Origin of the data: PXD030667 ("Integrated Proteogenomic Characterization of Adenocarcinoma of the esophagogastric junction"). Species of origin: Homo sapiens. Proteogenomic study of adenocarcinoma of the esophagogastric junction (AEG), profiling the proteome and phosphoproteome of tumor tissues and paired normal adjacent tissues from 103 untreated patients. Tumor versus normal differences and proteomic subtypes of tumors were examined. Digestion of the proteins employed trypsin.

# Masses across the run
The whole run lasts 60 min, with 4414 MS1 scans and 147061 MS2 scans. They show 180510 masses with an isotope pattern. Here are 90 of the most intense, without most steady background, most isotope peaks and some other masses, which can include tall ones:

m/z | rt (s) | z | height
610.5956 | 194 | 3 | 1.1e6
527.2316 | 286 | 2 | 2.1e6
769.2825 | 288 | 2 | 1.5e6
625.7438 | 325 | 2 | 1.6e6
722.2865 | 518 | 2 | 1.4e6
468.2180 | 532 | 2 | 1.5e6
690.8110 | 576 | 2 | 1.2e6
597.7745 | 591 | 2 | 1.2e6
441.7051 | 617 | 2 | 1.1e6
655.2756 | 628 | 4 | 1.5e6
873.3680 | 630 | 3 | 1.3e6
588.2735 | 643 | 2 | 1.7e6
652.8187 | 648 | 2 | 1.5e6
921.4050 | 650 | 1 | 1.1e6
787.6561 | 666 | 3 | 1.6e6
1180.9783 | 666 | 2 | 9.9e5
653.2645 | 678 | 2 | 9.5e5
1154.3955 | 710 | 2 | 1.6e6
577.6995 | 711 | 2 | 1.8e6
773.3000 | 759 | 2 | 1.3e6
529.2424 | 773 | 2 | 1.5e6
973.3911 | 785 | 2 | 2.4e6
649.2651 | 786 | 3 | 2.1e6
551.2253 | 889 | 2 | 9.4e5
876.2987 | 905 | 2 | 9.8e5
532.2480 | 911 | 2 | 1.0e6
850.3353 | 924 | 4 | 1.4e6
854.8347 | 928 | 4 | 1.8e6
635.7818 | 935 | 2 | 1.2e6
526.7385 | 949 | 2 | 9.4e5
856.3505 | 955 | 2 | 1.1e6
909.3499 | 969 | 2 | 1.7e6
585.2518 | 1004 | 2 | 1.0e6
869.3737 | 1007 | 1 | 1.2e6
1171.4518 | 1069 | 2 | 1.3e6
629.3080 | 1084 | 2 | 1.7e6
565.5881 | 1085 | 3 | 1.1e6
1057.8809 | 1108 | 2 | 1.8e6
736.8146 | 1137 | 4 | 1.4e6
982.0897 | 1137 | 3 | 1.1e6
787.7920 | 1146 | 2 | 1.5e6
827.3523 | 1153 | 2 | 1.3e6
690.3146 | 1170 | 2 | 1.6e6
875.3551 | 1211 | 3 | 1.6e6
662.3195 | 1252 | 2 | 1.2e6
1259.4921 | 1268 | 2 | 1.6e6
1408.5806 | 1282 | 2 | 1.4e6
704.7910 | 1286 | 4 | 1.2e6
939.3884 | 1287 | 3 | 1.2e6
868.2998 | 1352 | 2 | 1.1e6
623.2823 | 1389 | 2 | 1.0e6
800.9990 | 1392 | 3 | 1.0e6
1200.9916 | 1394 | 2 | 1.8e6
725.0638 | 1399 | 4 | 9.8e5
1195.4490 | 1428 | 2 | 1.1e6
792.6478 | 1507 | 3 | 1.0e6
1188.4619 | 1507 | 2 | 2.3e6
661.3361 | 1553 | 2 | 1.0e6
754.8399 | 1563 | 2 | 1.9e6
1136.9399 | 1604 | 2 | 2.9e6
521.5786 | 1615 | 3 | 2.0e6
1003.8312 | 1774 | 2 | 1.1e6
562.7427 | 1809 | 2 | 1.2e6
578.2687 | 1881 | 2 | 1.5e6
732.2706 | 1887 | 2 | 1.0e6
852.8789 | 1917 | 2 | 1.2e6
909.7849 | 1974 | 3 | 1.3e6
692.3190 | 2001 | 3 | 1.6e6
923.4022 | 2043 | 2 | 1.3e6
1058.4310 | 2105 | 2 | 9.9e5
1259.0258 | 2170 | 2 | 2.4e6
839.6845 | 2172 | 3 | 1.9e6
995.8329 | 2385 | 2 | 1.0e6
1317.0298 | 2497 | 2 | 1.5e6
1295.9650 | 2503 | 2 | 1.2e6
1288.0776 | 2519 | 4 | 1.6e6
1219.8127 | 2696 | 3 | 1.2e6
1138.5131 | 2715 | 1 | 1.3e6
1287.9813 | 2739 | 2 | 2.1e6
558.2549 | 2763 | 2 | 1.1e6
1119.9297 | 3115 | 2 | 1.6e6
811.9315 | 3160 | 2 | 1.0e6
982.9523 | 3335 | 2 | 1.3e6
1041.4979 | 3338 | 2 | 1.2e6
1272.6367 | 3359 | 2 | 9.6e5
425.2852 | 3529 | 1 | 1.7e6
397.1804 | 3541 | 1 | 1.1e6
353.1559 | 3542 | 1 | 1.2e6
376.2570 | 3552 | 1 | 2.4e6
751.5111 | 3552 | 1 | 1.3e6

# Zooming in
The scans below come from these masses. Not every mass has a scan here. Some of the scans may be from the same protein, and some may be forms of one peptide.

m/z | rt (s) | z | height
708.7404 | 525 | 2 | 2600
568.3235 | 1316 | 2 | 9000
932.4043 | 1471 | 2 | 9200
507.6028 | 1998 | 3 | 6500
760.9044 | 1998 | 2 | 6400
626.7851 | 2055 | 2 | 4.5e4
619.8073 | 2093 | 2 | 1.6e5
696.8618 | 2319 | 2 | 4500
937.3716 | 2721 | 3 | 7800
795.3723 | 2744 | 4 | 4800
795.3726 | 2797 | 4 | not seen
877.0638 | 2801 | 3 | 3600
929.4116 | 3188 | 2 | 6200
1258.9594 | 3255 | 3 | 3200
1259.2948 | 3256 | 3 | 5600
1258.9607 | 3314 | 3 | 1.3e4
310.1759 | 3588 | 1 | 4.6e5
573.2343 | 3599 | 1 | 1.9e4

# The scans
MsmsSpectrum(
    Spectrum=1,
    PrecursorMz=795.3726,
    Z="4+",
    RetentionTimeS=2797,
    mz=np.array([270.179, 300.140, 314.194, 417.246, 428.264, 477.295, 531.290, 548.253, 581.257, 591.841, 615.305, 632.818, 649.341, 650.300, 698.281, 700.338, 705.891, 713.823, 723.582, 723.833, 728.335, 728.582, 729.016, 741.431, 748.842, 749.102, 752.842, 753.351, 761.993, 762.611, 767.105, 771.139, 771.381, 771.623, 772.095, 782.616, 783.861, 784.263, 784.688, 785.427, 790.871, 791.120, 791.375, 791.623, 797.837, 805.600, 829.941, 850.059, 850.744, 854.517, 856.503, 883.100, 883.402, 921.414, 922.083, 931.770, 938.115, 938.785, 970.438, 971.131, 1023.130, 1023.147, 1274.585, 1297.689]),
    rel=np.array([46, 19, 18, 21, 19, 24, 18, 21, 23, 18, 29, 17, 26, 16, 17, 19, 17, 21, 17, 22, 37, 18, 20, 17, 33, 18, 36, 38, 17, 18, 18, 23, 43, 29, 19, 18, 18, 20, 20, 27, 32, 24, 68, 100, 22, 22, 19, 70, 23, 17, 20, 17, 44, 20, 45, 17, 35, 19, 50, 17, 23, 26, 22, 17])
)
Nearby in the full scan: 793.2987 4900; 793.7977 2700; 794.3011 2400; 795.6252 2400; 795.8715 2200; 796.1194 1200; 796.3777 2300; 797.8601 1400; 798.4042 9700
Best hit: IGVFNTSGGSHSGQNS(ph)GTLN(deam)GGDVINLRPNK (prob. 90%)
Assigned peaks:
ion	m/z
y6+	741.431
y7+	854.517
y8++	477.295
y12+	1297.689
y12++	649.341
y13++	705.891
y26+++	883.402
y27+++	921.414
y28+++	970.438
y29++++	752.842
y30++++	767.105
b3+	270.179
b4+	417.246
b5+	531.290
b6-NH3+	615.305
b15-NH3++	713.823
precursor-H2O++++	790.871
precursor-NH3++++	791.120
precursor-NH3++++ isotope	791.375
precursor-NH3++++ 2nd isotope	791.623

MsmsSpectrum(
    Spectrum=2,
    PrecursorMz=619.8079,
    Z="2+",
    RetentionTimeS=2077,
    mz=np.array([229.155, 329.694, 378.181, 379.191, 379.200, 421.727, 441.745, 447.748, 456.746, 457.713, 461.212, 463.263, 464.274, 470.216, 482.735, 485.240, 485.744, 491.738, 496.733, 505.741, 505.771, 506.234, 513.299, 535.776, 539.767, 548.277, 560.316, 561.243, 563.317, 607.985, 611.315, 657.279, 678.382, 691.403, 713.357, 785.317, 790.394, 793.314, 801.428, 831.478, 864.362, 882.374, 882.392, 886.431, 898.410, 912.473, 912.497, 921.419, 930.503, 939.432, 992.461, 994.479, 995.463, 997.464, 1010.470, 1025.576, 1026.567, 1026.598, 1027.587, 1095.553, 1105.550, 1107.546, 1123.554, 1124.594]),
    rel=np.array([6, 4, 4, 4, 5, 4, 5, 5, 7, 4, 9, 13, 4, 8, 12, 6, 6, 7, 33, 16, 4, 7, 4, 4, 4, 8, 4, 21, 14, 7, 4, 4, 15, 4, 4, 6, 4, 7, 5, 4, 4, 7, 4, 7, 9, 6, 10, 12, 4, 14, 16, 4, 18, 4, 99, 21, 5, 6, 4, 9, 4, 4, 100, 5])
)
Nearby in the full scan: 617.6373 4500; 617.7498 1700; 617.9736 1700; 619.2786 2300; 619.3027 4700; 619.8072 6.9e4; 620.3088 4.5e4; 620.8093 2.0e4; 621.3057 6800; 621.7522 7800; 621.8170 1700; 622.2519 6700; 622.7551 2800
Best hit: KPPGT(ph)PPPSALP (prob. 99%)
Assigned peaks:
ion	m/z
y2+	229.155
y7+	678.382
b5+	561.243
b7++	378.181
b9+	939.432
b9++	470.216
b10+	1010.470
b10++	505.741
b11+	1123.554
y6-H2O+	563.317
y9-H2O+	898.410
y10-H2O+	995.463
b5-H3PO4+	463.263
b6-H3PO4+	560.316
b9-H2O+	921.419
b9-H2O++	461.212
b10-H3PO4+	912.497
b10-H2O+	992.461
b10-H3PO4++	456.746
b10-H2O++	496.733
b11-H3PO4+	1025.576
b11-H2O+	1105.550
a11+	1095.553
int. PPPS	379.200

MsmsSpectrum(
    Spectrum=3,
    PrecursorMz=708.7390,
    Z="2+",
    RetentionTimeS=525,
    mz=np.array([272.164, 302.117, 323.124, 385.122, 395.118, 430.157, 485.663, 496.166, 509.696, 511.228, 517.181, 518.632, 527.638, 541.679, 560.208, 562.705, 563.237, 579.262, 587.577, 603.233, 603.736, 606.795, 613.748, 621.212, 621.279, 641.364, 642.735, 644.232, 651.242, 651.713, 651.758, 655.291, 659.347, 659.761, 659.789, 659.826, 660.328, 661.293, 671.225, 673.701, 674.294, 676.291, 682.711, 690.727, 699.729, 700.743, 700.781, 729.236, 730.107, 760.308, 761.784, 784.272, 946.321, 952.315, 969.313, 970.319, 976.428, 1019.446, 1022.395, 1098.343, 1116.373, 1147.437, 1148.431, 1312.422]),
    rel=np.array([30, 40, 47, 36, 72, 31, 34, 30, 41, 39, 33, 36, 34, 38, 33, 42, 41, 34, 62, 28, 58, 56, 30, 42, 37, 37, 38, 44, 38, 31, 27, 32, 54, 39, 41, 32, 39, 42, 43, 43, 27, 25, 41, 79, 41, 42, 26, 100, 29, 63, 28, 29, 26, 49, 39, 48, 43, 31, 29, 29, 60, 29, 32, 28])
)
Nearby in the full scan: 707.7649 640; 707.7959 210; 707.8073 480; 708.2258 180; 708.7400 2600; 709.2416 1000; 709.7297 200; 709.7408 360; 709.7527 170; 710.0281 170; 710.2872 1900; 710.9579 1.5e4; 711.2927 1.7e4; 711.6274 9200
Best hit: LAEMY(ph)GGGES(ph)DK (prob. 45%) / none of these (prob. 55%)
Assigned peaks:
ion	m/z
y7+	729.236
b7-H2O+	784.272
b9-H2O+	970.319
precursor-H3PO4++	659.761
precursor-H2O++	699.729

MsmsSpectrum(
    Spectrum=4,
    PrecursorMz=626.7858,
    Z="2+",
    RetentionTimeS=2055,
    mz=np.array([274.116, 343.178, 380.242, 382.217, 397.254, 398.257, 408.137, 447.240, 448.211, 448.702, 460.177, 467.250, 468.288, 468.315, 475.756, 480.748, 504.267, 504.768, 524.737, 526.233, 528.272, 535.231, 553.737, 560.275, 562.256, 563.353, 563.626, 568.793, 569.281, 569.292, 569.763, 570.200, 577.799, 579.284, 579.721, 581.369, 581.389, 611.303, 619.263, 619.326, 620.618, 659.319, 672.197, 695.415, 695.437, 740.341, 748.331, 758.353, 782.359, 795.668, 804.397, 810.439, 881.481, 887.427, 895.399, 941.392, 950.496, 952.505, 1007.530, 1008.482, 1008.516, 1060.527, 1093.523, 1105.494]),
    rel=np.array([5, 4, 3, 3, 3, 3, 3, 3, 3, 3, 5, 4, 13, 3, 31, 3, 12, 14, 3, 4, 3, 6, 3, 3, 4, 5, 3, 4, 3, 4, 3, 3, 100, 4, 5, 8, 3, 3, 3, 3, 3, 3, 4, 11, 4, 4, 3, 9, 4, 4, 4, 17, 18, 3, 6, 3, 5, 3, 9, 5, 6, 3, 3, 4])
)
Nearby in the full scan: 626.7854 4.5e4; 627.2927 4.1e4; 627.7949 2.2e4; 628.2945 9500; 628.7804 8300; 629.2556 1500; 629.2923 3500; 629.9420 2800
Best hit: FGS(ph)ADNIAHLK (prob. 99%)
Assigned peaks:
ion	m/z
y3+	397.254
y4+	468.288
y5+	581.369
y6+	695.415
y7+	810.439
y8+	881.481
y9++	524.737
y10+	1105.494
b6+	672.197
b10++	553.737
y9-H3PO4+	950.496
y9-H3PO4++	475.756
y10-H3PO4+	1007.530
y10-H3PO4++	504.267
b3-H3PO4+	274.116
b5-H3PO4+	460.177
b8-H3PO4+	758.353
b9-H3PO4+	895.399
b9-H3PO4++	448.211
b10-H3PO4+	1008.482
precursor-H3PO4++	577.799
y10-H3PO4++ isotope	504.768

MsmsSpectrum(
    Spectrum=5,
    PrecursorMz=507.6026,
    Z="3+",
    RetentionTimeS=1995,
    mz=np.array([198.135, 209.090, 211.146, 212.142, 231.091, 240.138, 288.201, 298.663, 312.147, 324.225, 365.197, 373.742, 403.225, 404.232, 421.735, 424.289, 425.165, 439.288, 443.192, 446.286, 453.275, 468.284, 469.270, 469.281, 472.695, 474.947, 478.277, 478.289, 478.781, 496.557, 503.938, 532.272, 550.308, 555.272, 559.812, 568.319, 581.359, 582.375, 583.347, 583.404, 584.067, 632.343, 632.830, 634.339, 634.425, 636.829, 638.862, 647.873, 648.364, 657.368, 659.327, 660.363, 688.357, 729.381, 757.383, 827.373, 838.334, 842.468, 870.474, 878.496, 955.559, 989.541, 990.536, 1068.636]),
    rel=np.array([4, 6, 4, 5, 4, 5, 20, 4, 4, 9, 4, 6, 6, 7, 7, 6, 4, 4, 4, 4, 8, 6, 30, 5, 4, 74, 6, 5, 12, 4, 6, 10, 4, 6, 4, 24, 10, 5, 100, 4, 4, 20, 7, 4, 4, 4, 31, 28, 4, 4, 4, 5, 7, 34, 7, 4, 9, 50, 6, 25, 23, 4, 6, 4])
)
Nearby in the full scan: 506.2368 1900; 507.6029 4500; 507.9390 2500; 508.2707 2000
Best hit: KEPLILS(ph)KEDIR (prob. 50%) / KEPLIIS(ph)KEDIR (prob. 50%)
The sequence fits with Ile and with Leu.
Assigned peaks (first sequence):
ion	m/z
y2+	288.201
y3+	403.225
y4+	532.272
y5+	660.363
y6+	827.373
y10++	632.343
b4+	468.284
b5+	581.359
b8+	989.541
y6-H3PO4+	729.381
y6-H3PO4++	365.197
y7-H3PO4+	842.468
y7-H3PO4++	421.735
y8-H3PO4+	955.559
y8-H3PO4++	478.277
y9-H3PO4+	1068.636
y10-H3PO4++	583.347
y11-H3PO4++	647.873
y11-NH3++	688.357
b2-H2O+	240.138
b8-H3PO4++	446.286
b10-H3PO4++	568.319
precursor-H3PO4+++	474.947
int. PLI	324.225

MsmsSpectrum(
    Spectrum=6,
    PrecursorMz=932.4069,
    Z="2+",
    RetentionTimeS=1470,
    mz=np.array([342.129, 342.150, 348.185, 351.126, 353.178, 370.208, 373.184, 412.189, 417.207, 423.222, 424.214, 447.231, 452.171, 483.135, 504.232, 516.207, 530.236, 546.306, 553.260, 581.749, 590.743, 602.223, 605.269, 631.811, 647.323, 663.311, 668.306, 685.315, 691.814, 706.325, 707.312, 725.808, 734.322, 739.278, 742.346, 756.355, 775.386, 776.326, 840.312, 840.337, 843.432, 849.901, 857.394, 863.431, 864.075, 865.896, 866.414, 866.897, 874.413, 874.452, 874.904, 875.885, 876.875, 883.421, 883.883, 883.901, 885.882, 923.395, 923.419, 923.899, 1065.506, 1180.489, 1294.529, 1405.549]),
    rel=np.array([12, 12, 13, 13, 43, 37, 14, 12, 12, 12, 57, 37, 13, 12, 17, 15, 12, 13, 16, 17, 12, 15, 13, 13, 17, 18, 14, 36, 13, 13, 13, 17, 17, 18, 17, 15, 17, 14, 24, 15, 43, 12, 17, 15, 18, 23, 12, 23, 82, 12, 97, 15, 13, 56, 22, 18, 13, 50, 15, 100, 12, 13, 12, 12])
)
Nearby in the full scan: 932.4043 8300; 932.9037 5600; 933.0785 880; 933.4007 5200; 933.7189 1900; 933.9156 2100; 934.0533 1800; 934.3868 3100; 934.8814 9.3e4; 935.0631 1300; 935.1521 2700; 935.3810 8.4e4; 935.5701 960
Best hit: QQIAEDPELTHSS(ph)SNK (prob. 60%) / QQIAEDPELTHSSS(ph)NK (prob. 20%) / QQIAEDPELTHS(ph)SSNK (prob. 15%)
The site of the modification is ambiguous.
Assigned peaks (first sequence):
ion	m/z
y3+	348.185
y5+	602.223
y6+	739.278
y7+	840.312
y11+	1294.529
b3+	370.208
b6+	685.315
b11++	631.811
y4-H3PO4+	417.207
y5-H3PO4+	504.232
y7-H3PO4+	742.346
y10-NH3++	581.749
y12-H2O+	1405.549
y12-H3PO4++	663.311
b3-NH3+	353.178
b4-NH3+	424.214
b5-NH3+	553.260
precursor-H3PO4++	883.421
precursor-H2O++	923.395
precursor-NH3++	923.899
int. EDP	342.129

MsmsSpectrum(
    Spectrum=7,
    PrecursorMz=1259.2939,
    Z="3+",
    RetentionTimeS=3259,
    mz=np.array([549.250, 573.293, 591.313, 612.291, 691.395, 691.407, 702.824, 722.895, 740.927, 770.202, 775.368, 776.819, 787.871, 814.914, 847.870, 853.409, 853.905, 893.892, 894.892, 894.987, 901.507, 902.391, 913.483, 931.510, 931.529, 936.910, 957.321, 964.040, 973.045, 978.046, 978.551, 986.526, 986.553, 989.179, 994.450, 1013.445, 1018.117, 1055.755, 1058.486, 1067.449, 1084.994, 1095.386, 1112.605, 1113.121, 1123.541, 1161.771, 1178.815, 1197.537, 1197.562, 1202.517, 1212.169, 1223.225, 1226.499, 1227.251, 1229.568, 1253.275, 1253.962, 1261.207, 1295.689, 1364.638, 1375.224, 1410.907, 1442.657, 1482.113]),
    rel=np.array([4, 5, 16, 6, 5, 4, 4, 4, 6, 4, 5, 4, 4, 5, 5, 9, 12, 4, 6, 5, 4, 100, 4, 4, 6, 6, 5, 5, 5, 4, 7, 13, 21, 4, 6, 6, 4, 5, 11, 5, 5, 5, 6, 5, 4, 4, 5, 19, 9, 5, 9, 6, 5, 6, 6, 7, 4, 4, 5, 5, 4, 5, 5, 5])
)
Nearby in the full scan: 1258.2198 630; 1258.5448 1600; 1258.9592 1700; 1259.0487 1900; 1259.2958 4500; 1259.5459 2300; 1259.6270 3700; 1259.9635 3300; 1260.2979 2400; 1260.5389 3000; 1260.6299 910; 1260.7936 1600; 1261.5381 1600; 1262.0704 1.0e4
Best hit: no peptide assigned

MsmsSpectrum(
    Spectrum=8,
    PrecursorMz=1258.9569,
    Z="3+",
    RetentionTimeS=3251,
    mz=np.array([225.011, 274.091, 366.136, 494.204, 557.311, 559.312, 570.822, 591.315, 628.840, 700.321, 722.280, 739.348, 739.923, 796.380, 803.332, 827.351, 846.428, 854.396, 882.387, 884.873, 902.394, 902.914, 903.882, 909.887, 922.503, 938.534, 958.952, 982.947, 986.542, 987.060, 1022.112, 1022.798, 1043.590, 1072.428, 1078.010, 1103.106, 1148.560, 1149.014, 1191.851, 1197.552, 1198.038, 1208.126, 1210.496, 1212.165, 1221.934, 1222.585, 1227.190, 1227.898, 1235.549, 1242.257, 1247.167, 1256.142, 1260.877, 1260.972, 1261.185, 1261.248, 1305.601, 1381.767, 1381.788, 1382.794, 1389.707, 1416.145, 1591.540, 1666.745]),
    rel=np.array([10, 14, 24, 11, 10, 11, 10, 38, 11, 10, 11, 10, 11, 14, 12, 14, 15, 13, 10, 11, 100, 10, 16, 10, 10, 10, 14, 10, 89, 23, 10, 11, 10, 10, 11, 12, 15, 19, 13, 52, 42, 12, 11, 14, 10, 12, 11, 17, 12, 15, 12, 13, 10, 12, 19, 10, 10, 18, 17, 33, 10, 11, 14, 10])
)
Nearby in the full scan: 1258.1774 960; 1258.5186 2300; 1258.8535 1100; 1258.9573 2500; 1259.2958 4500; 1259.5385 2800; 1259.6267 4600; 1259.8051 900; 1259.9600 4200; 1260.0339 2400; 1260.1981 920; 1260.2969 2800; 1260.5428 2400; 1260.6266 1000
Best hit: KPPGTPPPSALPLGAPPPDALPPGPTPEDS(ph)PSLETGSR (prob. 55%) / none of these (prob. 45%)
Assigned peaks:
ion	m/z
y8+	846.428
y17++	902.394
y18++	958.952
y22++	1149.014
y23++	1197.552
b11+	1043.590
b12++	570.822
b15+	1381.788
b16++	739.923
b21++	986.542
y23-H3PO4++	1148.560
b24-H2O++	1103.106
int. PPPDAL	591.315

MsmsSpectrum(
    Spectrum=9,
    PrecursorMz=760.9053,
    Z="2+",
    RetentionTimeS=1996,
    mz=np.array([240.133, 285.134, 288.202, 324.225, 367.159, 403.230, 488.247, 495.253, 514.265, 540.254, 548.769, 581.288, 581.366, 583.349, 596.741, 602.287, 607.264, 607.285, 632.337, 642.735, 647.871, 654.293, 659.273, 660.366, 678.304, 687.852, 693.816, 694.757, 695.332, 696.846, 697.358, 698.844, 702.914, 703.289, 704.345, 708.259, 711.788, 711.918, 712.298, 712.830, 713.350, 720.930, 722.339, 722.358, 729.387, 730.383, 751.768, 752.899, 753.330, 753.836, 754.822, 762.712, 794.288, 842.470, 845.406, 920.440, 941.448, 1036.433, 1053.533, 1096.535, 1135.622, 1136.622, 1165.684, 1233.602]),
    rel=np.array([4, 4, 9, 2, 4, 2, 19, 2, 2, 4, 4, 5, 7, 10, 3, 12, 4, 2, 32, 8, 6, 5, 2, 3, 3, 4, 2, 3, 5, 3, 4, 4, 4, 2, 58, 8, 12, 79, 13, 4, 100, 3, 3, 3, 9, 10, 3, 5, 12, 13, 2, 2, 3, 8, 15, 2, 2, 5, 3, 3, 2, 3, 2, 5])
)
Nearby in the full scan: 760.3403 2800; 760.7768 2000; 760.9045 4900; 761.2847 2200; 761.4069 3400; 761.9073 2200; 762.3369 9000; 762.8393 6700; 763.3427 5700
Best hit: KEPLILS(ph)KEDIR (prob. 50%) / KEPLIIS(ph)KEDIR (prob. 50%)
The sequence fits with Ile and with Leu.
Assigned peaks (first sequence):
ion	m/z
y2+	288.202
y3+	403.230
y5+	660.366
y8+	1053.533
y10++	632.337
b5+	581.366
b10+	1233.602
y4-H2O+	514.265
y6-H3PO4+	729.387
y7-H3PO4+	842.470
y10-H3PO4+	1165.684
y10-H3PO4++	583.349
y11-H3PO4++	647.871
y11-H2O++	687.852
b2-H2O+	240.133
b10-H3PO4+	1135.622
precursor-H3PO4++	711.918
int. PLI	324.225
b10-H3PO4+ isotope	1136.622

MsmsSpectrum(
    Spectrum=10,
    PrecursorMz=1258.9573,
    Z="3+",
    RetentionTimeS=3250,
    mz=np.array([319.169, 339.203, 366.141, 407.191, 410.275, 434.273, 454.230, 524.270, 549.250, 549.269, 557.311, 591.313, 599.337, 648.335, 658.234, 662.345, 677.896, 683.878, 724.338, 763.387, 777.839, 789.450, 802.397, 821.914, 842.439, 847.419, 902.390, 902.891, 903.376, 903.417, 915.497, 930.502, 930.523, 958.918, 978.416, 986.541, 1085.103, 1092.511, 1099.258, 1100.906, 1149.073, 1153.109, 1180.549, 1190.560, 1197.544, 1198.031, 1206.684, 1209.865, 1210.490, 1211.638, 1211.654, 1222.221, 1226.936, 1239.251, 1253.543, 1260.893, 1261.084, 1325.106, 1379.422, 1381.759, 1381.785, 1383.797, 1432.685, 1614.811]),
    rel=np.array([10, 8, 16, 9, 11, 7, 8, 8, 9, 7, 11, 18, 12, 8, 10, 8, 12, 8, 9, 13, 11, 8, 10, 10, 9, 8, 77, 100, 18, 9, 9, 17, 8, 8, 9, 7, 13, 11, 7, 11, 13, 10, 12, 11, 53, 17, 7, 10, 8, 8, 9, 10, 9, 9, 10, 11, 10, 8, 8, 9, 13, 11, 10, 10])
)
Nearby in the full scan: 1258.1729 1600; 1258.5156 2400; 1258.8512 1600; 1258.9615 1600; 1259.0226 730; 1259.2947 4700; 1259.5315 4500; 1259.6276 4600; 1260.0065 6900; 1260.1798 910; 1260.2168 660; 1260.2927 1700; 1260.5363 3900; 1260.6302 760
Best hit: KPPGTPPPSALPLGAPPPDALPPGPTPEDS(ph)PSLETGSR (prob. 50%) / KPPGTPPPSALPLGAPPPDALPPGPTPEDSPS(ph)LETGSR (prob. 5%) / none of these (prob. 45%)
The site of the modification is ambiguous.
Assigned peaks (first sequence):
ion	m/z
y3+	319.169
y5+	549.269
y6+	662.345
y17++	902.390
y18++	958.918
y23++	1197.544
b10+	930.502
b15+	1381.785
b21++	986.541
b9-NH3+	842.439
int. PLGA	339.203
int. PPPD	407.191
int. PPPDAL	591.313
y17++ isotope	902.891

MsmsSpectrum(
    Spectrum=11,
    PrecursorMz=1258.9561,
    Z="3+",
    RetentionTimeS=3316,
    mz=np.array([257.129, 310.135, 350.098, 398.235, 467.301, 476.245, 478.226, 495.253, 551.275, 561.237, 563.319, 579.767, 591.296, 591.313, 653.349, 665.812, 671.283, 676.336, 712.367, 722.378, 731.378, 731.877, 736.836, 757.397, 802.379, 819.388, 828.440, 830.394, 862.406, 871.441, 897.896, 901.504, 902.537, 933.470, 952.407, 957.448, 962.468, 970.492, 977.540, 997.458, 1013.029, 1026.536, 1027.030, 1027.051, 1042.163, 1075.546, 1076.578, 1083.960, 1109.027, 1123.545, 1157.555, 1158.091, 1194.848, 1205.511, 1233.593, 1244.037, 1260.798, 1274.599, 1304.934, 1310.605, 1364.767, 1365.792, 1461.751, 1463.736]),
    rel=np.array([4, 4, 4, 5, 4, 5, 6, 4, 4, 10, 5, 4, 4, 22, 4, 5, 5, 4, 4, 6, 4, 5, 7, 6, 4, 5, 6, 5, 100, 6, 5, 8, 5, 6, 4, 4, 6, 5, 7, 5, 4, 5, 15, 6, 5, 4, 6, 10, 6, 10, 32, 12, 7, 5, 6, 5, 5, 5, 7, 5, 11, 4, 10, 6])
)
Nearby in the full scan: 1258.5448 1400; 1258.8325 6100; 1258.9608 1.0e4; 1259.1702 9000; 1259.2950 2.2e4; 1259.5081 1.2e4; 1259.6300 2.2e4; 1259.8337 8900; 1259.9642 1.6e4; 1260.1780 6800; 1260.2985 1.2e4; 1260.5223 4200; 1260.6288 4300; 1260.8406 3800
Best hit: KPPGT(ph)PPPSALPLGAPPPDALPPGPTPEDSPSLETGSR (prob. 45%) / KPPGTPPPS(ph)ALPLGAPPPDALPPGPTPEDSPSLETGSR (prob. 5%) / PKPGT(ph)PPPSALPLGAPPPDALPPGPTPEDSPSLETGSR (prob. 5%) / none of these (prob. 45%)
Assigned peaks (first sequence):
ion	m/z
y9+	933.470
y12+	1274.599
y14++	736.836
y17++	862.406
y22++	1109.027
y23++	1157.555
b5+	561.237
b11+	1123.545
b15+	1461.751
b15++	731.378
b17++	828.440
b21++	1026.536
b15-H2O++	722.378
b21-H3PO4++	977.540
int. PPPDA	478.226
int. PPPSAL	563.319
int. PPPDAL	591.313
b15++ isotope	731.877

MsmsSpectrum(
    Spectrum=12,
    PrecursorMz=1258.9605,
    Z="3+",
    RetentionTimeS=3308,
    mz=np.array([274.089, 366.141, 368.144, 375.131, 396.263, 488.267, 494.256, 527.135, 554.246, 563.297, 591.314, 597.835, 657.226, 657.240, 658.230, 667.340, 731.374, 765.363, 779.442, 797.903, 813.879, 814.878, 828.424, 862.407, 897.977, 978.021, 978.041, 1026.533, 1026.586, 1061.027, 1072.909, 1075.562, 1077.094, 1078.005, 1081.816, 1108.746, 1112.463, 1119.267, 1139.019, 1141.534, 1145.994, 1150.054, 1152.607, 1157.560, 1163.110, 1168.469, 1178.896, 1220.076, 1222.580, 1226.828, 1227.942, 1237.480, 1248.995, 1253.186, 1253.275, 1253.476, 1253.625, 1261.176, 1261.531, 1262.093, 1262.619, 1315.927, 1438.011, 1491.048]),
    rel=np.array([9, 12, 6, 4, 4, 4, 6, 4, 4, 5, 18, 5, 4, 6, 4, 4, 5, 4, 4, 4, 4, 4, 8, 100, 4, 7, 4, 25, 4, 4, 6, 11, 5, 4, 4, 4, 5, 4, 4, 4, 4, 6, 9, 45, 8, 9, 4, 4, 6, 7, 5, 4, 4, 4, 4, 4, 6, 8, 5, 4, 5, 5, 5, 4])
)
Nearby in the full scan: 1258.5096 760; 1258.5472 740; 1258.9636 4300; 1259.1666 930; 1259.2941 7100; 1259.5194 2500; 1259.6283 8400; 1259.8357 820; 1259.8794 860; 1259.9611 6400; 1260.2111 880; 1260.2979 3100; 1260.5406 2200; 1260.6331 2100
Best hit: PKPGT(ph)PPPSALPLGAPPPDALPPGPTPEDSPSLETGSR (prob. 35%) / KPPGT(ph)PPPSALPLGAPPPDALPPGPTPEDSPSLETGSR (prob. 15%) / KPPGTPPPS(ph)ALPLGAPPPDALPPGPTPEDSPSLETGSR (prob. 5%) / none of these (prob. 45%)
Assigned peaks (first sequence):
ion	m/z
y15++	765.363
y16++	813.879
y17++	862.407
y23++	1157.560
b13++	667.340
b15++	731.374
b17++	828.424
b21++	1026.533
b17-H3PO4++	779.442
precursor-NH3+++	1253.275
int. PPDAL	494.256
int. PPPDAL	591.314

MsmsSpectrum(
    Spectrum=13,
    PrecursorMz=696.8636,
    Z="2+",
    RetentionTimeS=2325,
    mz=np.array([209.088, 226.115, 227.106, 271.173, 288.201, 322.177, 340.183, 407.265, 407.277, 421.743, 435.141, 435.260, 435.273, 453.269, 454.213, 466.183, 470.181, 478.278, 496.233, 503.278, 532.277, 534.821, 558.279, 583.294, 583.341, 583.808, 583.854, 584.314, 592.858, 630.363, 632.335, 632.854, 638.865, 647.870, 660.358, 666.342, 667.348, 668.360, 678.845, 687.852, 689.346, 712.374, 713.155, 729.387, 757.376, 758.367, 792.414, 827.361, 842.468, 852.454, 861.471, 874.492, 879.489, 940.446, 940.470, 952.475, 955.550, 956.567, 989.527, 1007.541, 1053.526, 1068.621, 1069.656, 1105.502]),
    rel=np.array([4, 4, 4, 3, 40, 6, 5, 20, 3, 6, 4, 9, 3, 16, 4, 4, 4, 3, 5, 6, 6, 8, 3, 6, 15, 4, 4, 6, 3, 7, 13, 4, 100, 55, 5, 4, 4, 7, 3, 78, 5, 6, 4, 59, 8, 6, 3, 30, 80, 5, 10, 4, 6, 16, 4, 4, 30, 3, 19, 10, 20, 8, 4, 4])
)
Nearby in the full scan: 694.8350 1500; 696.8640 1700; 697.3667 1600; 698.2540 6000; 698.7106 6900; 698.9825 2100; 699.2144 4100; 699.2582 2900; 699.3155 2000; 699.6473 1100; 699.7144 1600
Best hit: EPLILS(ph)KEDIR (prob. 50%) / EPLIIS(ph)KEDIR (prob. 50%)
The sequence fits with Ile and with Leu.
Assigned peaks (first sequence):
ion	m/z
y2+	288.201
y4+	532.277
y5+	660.358
y6+	827.361
y7+	940.446
y8+	1053.526
y9++	583.808
y10++	632.335
b2+	227.106
b3+	340.183
b4+	453.269
b9+	1105.502
y2-NH3+	271.173
y6-H3PO4+	729.387
y7-H3PO4+	842.468
y7-H3PO4++	421.743
y8-H3PO4+	955.550
y8-H3PO4++	478.278
y9-H3PO4+	1068.621
y9-H3PO4++	534.821
y10-H3PO4++	583.341
b2-H2O+	209.088
b3-H2O+	322.177
b4-H2O+	435.260
b9-H3PO4+	1007.541
precursor-H3PO4++	647.870
precursor-H2O++	687.852

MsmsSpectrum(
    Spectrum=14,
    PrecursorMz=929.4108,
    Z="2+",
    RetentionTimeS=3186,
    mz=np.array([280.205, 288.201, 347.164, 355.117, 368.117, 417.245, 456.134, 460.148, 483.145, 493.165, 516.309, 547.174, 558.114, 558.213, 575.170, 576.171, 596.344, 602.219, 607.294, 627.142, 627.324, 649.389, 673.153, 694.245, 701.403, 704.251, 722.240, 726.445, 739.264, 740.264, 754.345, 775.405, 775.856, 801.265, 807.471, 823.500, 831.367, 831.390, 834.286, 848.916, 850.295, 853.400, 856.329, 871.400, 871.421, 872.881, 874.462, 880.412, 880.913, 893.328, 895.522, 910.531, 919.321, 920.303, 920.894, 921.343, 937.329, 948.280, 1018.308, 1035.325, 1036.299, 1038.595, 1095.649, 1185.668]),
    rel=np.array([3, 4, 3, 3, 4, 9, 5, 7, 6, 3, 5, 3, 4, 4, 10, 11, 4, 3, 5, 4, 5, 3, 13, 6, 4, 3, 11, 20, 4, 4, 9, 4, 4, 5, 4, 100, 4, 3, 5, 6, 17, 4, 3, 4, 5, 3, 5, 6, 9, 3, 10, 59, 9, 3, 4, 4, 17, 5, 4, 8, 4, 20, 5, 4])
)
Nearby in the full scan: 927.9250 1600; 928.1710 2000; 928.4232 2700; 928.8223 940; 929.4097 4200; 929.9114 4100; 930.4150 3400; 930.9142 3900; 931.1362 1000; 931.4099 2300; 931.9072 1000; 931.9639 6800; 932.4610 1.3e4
Best hit: M(ox)S(ph)QDDFQSPPIVELR (prob. 99%)
Assigned peaks:
ion	m/z
y2+	288.201
y3+	417.245
y4+	516.309
y6+	726.445
y7+	823.500
y8+	910.531
y9+	1038.595
y10+	1185.668
b5+	673.153
b7+	948.280
b8+	1035.325
b4-H3PO4+	460.148
b5-H3PO4+	575.170
b6-H3PO4+	722.240
b7-H3PO4+	850.295
b8-H3PO4+	937.329
precursor-H3PO4++	880.412
precursor-NH3++	920.894
int. PPIVEL	649.389
precursor-H3PO4++ isotope	880.913

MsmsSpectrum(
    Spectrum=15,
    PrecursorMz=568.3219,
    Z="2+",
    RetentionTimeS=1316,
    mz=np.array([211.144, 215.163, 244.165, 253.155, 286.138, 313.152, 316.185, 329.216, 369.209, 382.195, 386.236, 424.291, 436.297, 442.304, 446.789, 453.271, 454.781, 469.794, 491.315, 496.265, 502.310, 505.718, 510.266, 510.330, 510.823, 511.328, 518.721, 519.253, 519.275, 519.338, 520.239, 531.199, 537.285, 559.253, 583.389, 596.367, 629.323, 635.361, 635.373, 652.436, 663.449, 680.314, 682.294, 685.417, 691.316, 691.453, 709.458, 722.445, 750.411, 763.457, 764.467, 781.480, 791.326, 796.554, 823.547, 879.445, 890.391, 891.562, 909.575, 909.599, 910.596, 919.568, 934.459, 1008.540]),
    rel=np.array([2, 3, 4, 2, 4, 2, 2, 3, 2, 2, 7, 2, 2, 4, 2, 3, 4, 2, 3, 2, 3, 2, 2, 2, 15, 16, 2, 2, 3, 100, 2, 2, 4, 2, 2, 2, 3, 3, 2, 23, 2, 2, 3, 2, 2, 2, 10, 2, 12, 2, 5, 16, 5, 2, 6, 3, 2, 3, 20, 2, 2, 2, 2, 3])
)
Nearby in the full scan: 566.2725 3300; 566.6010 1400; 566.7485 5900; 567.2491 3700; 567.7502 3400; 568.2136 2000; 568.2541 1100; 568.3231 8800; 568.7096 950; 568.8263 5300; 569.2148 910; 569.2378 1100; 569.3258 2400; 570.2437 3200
Best hit: KKEPLILS(ph)K (prob. 50%) / KKEPLIIS(ph)K (prob. 50%)
The sequence fits with Ile and with Leu.
Assigned peaks (first sequence):
ion	m/z
y6+	750.411
y7+	879.445
b3+	386.236
b5+	596.367
b6+	709.458
y3-H3PO4+	329.216
y4-H3PO4+	442.304
y5-H2O+	635.361
y6-H3PO4+	652.436
y7-H3PO4+	781.480
y8-H3PO4+	909.575
b3-NH3+	369.209
b6-H2O+	691.453
b8-H3PO4+	891.562
precursor-H3PO4++	519.338
int. PL	211.144

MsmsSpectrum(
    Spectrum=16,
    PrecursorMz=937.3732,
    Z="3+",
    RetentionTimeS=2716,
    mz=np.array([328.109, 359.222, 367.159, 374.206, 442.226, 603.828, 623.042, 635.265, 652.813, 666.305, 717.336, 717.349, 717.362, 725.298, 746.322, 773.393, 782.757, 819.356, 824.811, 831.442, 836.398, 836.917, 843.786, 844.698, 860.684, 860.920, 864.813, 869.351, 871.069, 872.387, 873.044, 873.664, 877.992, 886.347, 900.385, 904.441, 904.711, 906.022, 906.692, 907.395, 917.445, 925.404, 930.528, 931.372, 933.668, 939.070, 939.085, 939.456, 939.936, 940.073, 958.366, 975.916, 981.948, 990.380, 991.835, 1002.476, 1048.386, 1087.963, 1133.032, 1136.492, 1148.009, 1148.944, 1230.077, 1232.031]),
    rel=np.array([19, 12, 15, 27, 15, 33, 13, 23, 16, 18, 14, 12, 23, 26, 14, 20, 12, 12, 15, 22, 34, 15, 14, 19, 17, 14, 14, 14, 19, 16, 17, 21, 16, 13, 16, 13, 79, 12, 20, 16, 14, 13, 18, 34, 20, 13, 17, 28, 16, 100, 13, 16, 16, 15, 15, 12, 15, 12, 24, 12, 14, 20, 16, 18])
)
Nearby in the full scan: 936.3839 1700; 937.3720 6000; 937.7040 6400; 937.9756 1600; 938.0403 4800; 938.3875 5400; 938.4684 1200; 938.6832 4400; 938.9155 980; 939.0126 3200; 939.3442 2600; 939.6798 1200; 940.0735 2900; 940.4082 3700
Best hit: none found

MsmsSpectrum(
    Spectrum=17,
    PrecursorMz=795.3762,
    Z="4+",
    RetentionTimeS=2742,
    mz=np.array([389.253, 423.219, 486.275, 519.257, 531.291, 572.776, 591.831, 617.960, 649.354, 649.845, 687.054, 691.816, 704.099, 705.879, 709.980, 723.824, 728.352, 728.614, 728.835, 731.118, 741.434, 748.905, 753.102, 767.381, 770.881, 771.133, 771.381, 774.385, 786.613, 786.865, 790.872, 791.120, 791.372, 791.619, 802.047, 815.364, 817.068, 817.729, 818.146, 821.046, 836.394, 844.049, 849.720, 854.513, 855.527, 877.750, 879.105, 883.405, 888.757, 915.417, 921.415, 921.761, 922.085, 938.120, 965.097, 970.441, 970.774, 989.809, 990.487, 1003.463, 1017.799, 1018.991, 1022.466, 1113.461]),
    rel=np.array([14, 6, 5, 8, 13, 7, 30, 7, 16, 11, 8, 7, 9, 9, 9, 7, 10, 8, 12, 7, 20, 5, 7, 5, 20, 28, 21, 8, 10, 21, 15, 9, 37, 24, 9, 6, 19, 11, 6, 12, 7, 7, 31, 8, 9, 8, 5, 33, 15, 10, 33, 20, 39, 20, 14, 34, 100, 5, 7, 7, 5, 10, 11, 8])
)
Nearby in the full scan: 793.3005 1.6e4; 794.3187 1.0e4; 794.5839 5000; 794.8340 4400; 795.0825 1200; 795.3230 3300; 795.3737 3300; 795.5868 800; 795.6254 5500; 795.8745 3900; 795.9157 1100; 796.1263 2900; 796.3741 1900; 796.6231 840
The same precursor as scan 1. Recurring here: scan 1's b5+, y6+, y7+, y12++, y13++, y26+++, y27+++ and y28+++.
Best hit: IGVFNTSGGSHSGQNS(ph)GTLN(deam)GGDVINLRPNK (prob. 65%) / none of these (prob. 35%)
Assigned peaks:
ion	m/z
y6+	741.434
y7+	854.513
y11++	591.831
y12++	649.354
y13++	705.879
y25+++	849.720
y26+++	883.405
y27+++	921.415
y28+++	970.441
y29+++	1003.463
y30+++	1022.466
b5+	531.291
b12++	572.776
b23++	1113.461
precursor-H3PO4++++	770.881
precursor-H2O++++	790.872
precursor-NH3++++	791.120
precursor-H3PO4++++ isotope	771.133
precursor-H3PO4++++ 2nd isotope	771.381
y28+++ isotope	970.774

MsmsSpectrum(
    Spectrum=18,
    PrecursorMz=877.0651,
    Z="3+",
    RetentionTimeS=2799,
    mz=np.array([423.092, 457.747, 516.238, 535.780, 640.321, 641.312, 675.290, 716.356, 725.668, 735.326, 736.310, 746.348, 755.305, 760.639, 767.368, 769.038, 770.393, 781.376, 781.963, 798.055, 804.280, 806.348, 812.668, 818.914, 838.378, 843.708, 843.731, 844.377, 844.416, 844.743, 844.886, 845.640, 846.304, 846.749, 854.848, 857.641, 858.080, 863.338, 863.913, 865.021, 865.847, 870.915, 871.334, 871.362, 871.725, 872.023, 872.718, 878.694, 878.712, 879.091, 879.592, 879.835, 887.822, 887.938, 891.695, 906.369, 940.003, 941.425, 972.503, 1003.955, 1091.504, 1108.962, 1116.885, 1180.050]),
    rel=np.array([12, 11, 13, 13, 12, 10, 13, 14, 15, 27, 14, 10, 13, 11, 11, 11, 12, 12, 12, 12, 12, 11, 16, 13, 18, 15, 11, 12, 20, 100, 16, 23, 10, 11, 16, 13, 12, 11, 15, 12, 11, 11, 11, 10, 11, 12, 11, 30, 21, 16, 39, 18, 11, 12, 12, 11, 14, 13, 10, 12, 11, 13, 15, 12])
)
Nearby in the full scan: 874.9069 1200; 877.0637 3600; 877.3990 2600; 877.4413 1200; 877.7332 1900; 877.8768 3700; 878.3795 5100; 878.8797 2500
Best hit: FGS(ph)ADNIAHLKDPLEDGPPEEAAR (prob. 60%) / none of these (prob. 40%)
Assigned peaks:
ion	m/z
y9+	941.425
y15++	818.914
b12++	675.290
b15++	844.886
precursor-H3PO4+++	844.416

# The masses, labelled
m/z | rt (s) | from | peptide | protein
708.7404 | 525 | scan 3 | LAEMY(ph)GGGES(ph)DK (only a guess) | CDH10, if the peptide is right
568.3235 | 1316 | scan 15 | KKEPLILS(ph)K (I or L uncertain) | CDH10 (or a close relative)
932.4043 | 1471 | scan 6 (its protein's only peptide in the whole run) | QQIAEDPELTHSS(ph)SNK (site uncertain) | RAB23 (rests on one peptide)
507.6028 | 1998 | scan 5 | KEPLILS(ph)KEDIR (I or L uncertain) | CDH10 (or a close relative)
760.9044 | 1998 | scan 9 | KEPLILS(ph)KEDIR (I or L uncertain) | CDH10 (or a close relative)
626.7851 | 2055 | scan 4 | FGS(ph)ADNIAHLK | TMCC2 (or a close relative)
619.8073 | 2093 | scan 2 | KPPGT(ph)PPPSALP | GORASP1
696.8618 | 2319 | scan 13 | EPLILS(ph)KEDIR (I or L uncertain) | CDH10 (or a close relative)
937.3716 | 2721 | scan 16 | not assigned | -
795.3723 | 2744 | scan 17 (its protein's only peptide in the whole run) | IGVFNTSGGSHSGQNS(ph)GTLN(deam)GGDVINLRPNK (uncertain) | RAB23, if the peptide is right (rests on one peptide)
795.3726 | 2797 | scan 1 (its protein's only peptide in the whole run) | IGVFNTSGGSHSGQNS(ph)GTLN(deam)GGDVINLRPNK | RAB23 (rests on one peptide)
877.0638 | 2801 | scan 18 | FGS(ph)ADNIAHLKDPLEDGPPEEAAR (uncertain) | TMCC2, if the peptide is right
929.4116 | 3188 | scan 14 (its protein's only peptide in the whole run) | M(ox)S(ph)QDDFQSPPIVELR | ELMO2 (rests on one peptide)
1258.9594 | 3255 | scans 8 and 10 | KPPGTPPPSALPLGAPPPDALPPGPTPEDS(ph)PSLETGSR (uncertain) | GORASP1, if the peptide is right
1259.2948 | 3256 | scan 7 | not assigned | -
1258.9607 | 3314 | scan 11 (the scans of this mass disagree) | KPPGT(ph)PPPSALPLGAPPPDALPPGPTPEDSPSLETGSR (only a guess) | GORASP1, if the peptide is right
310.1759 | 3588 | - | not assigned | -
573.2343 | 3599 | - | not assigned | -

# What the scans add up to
- Scans 1 and 6: 2 peptides of Ras-related protein Rab-23 (RAB23, Q9ULC3). These scans cover residues 175-221 of its 237 residues. Scan 17 may belong here too.
- Scans 5, 9, 13 and 15: 3 peptides of Cadherin-10 (CDH10, Q9Y6N8). These scans cover residues 639-651 of its 788 residues. Each could also come from a close relative. Scan 3 may belong here too.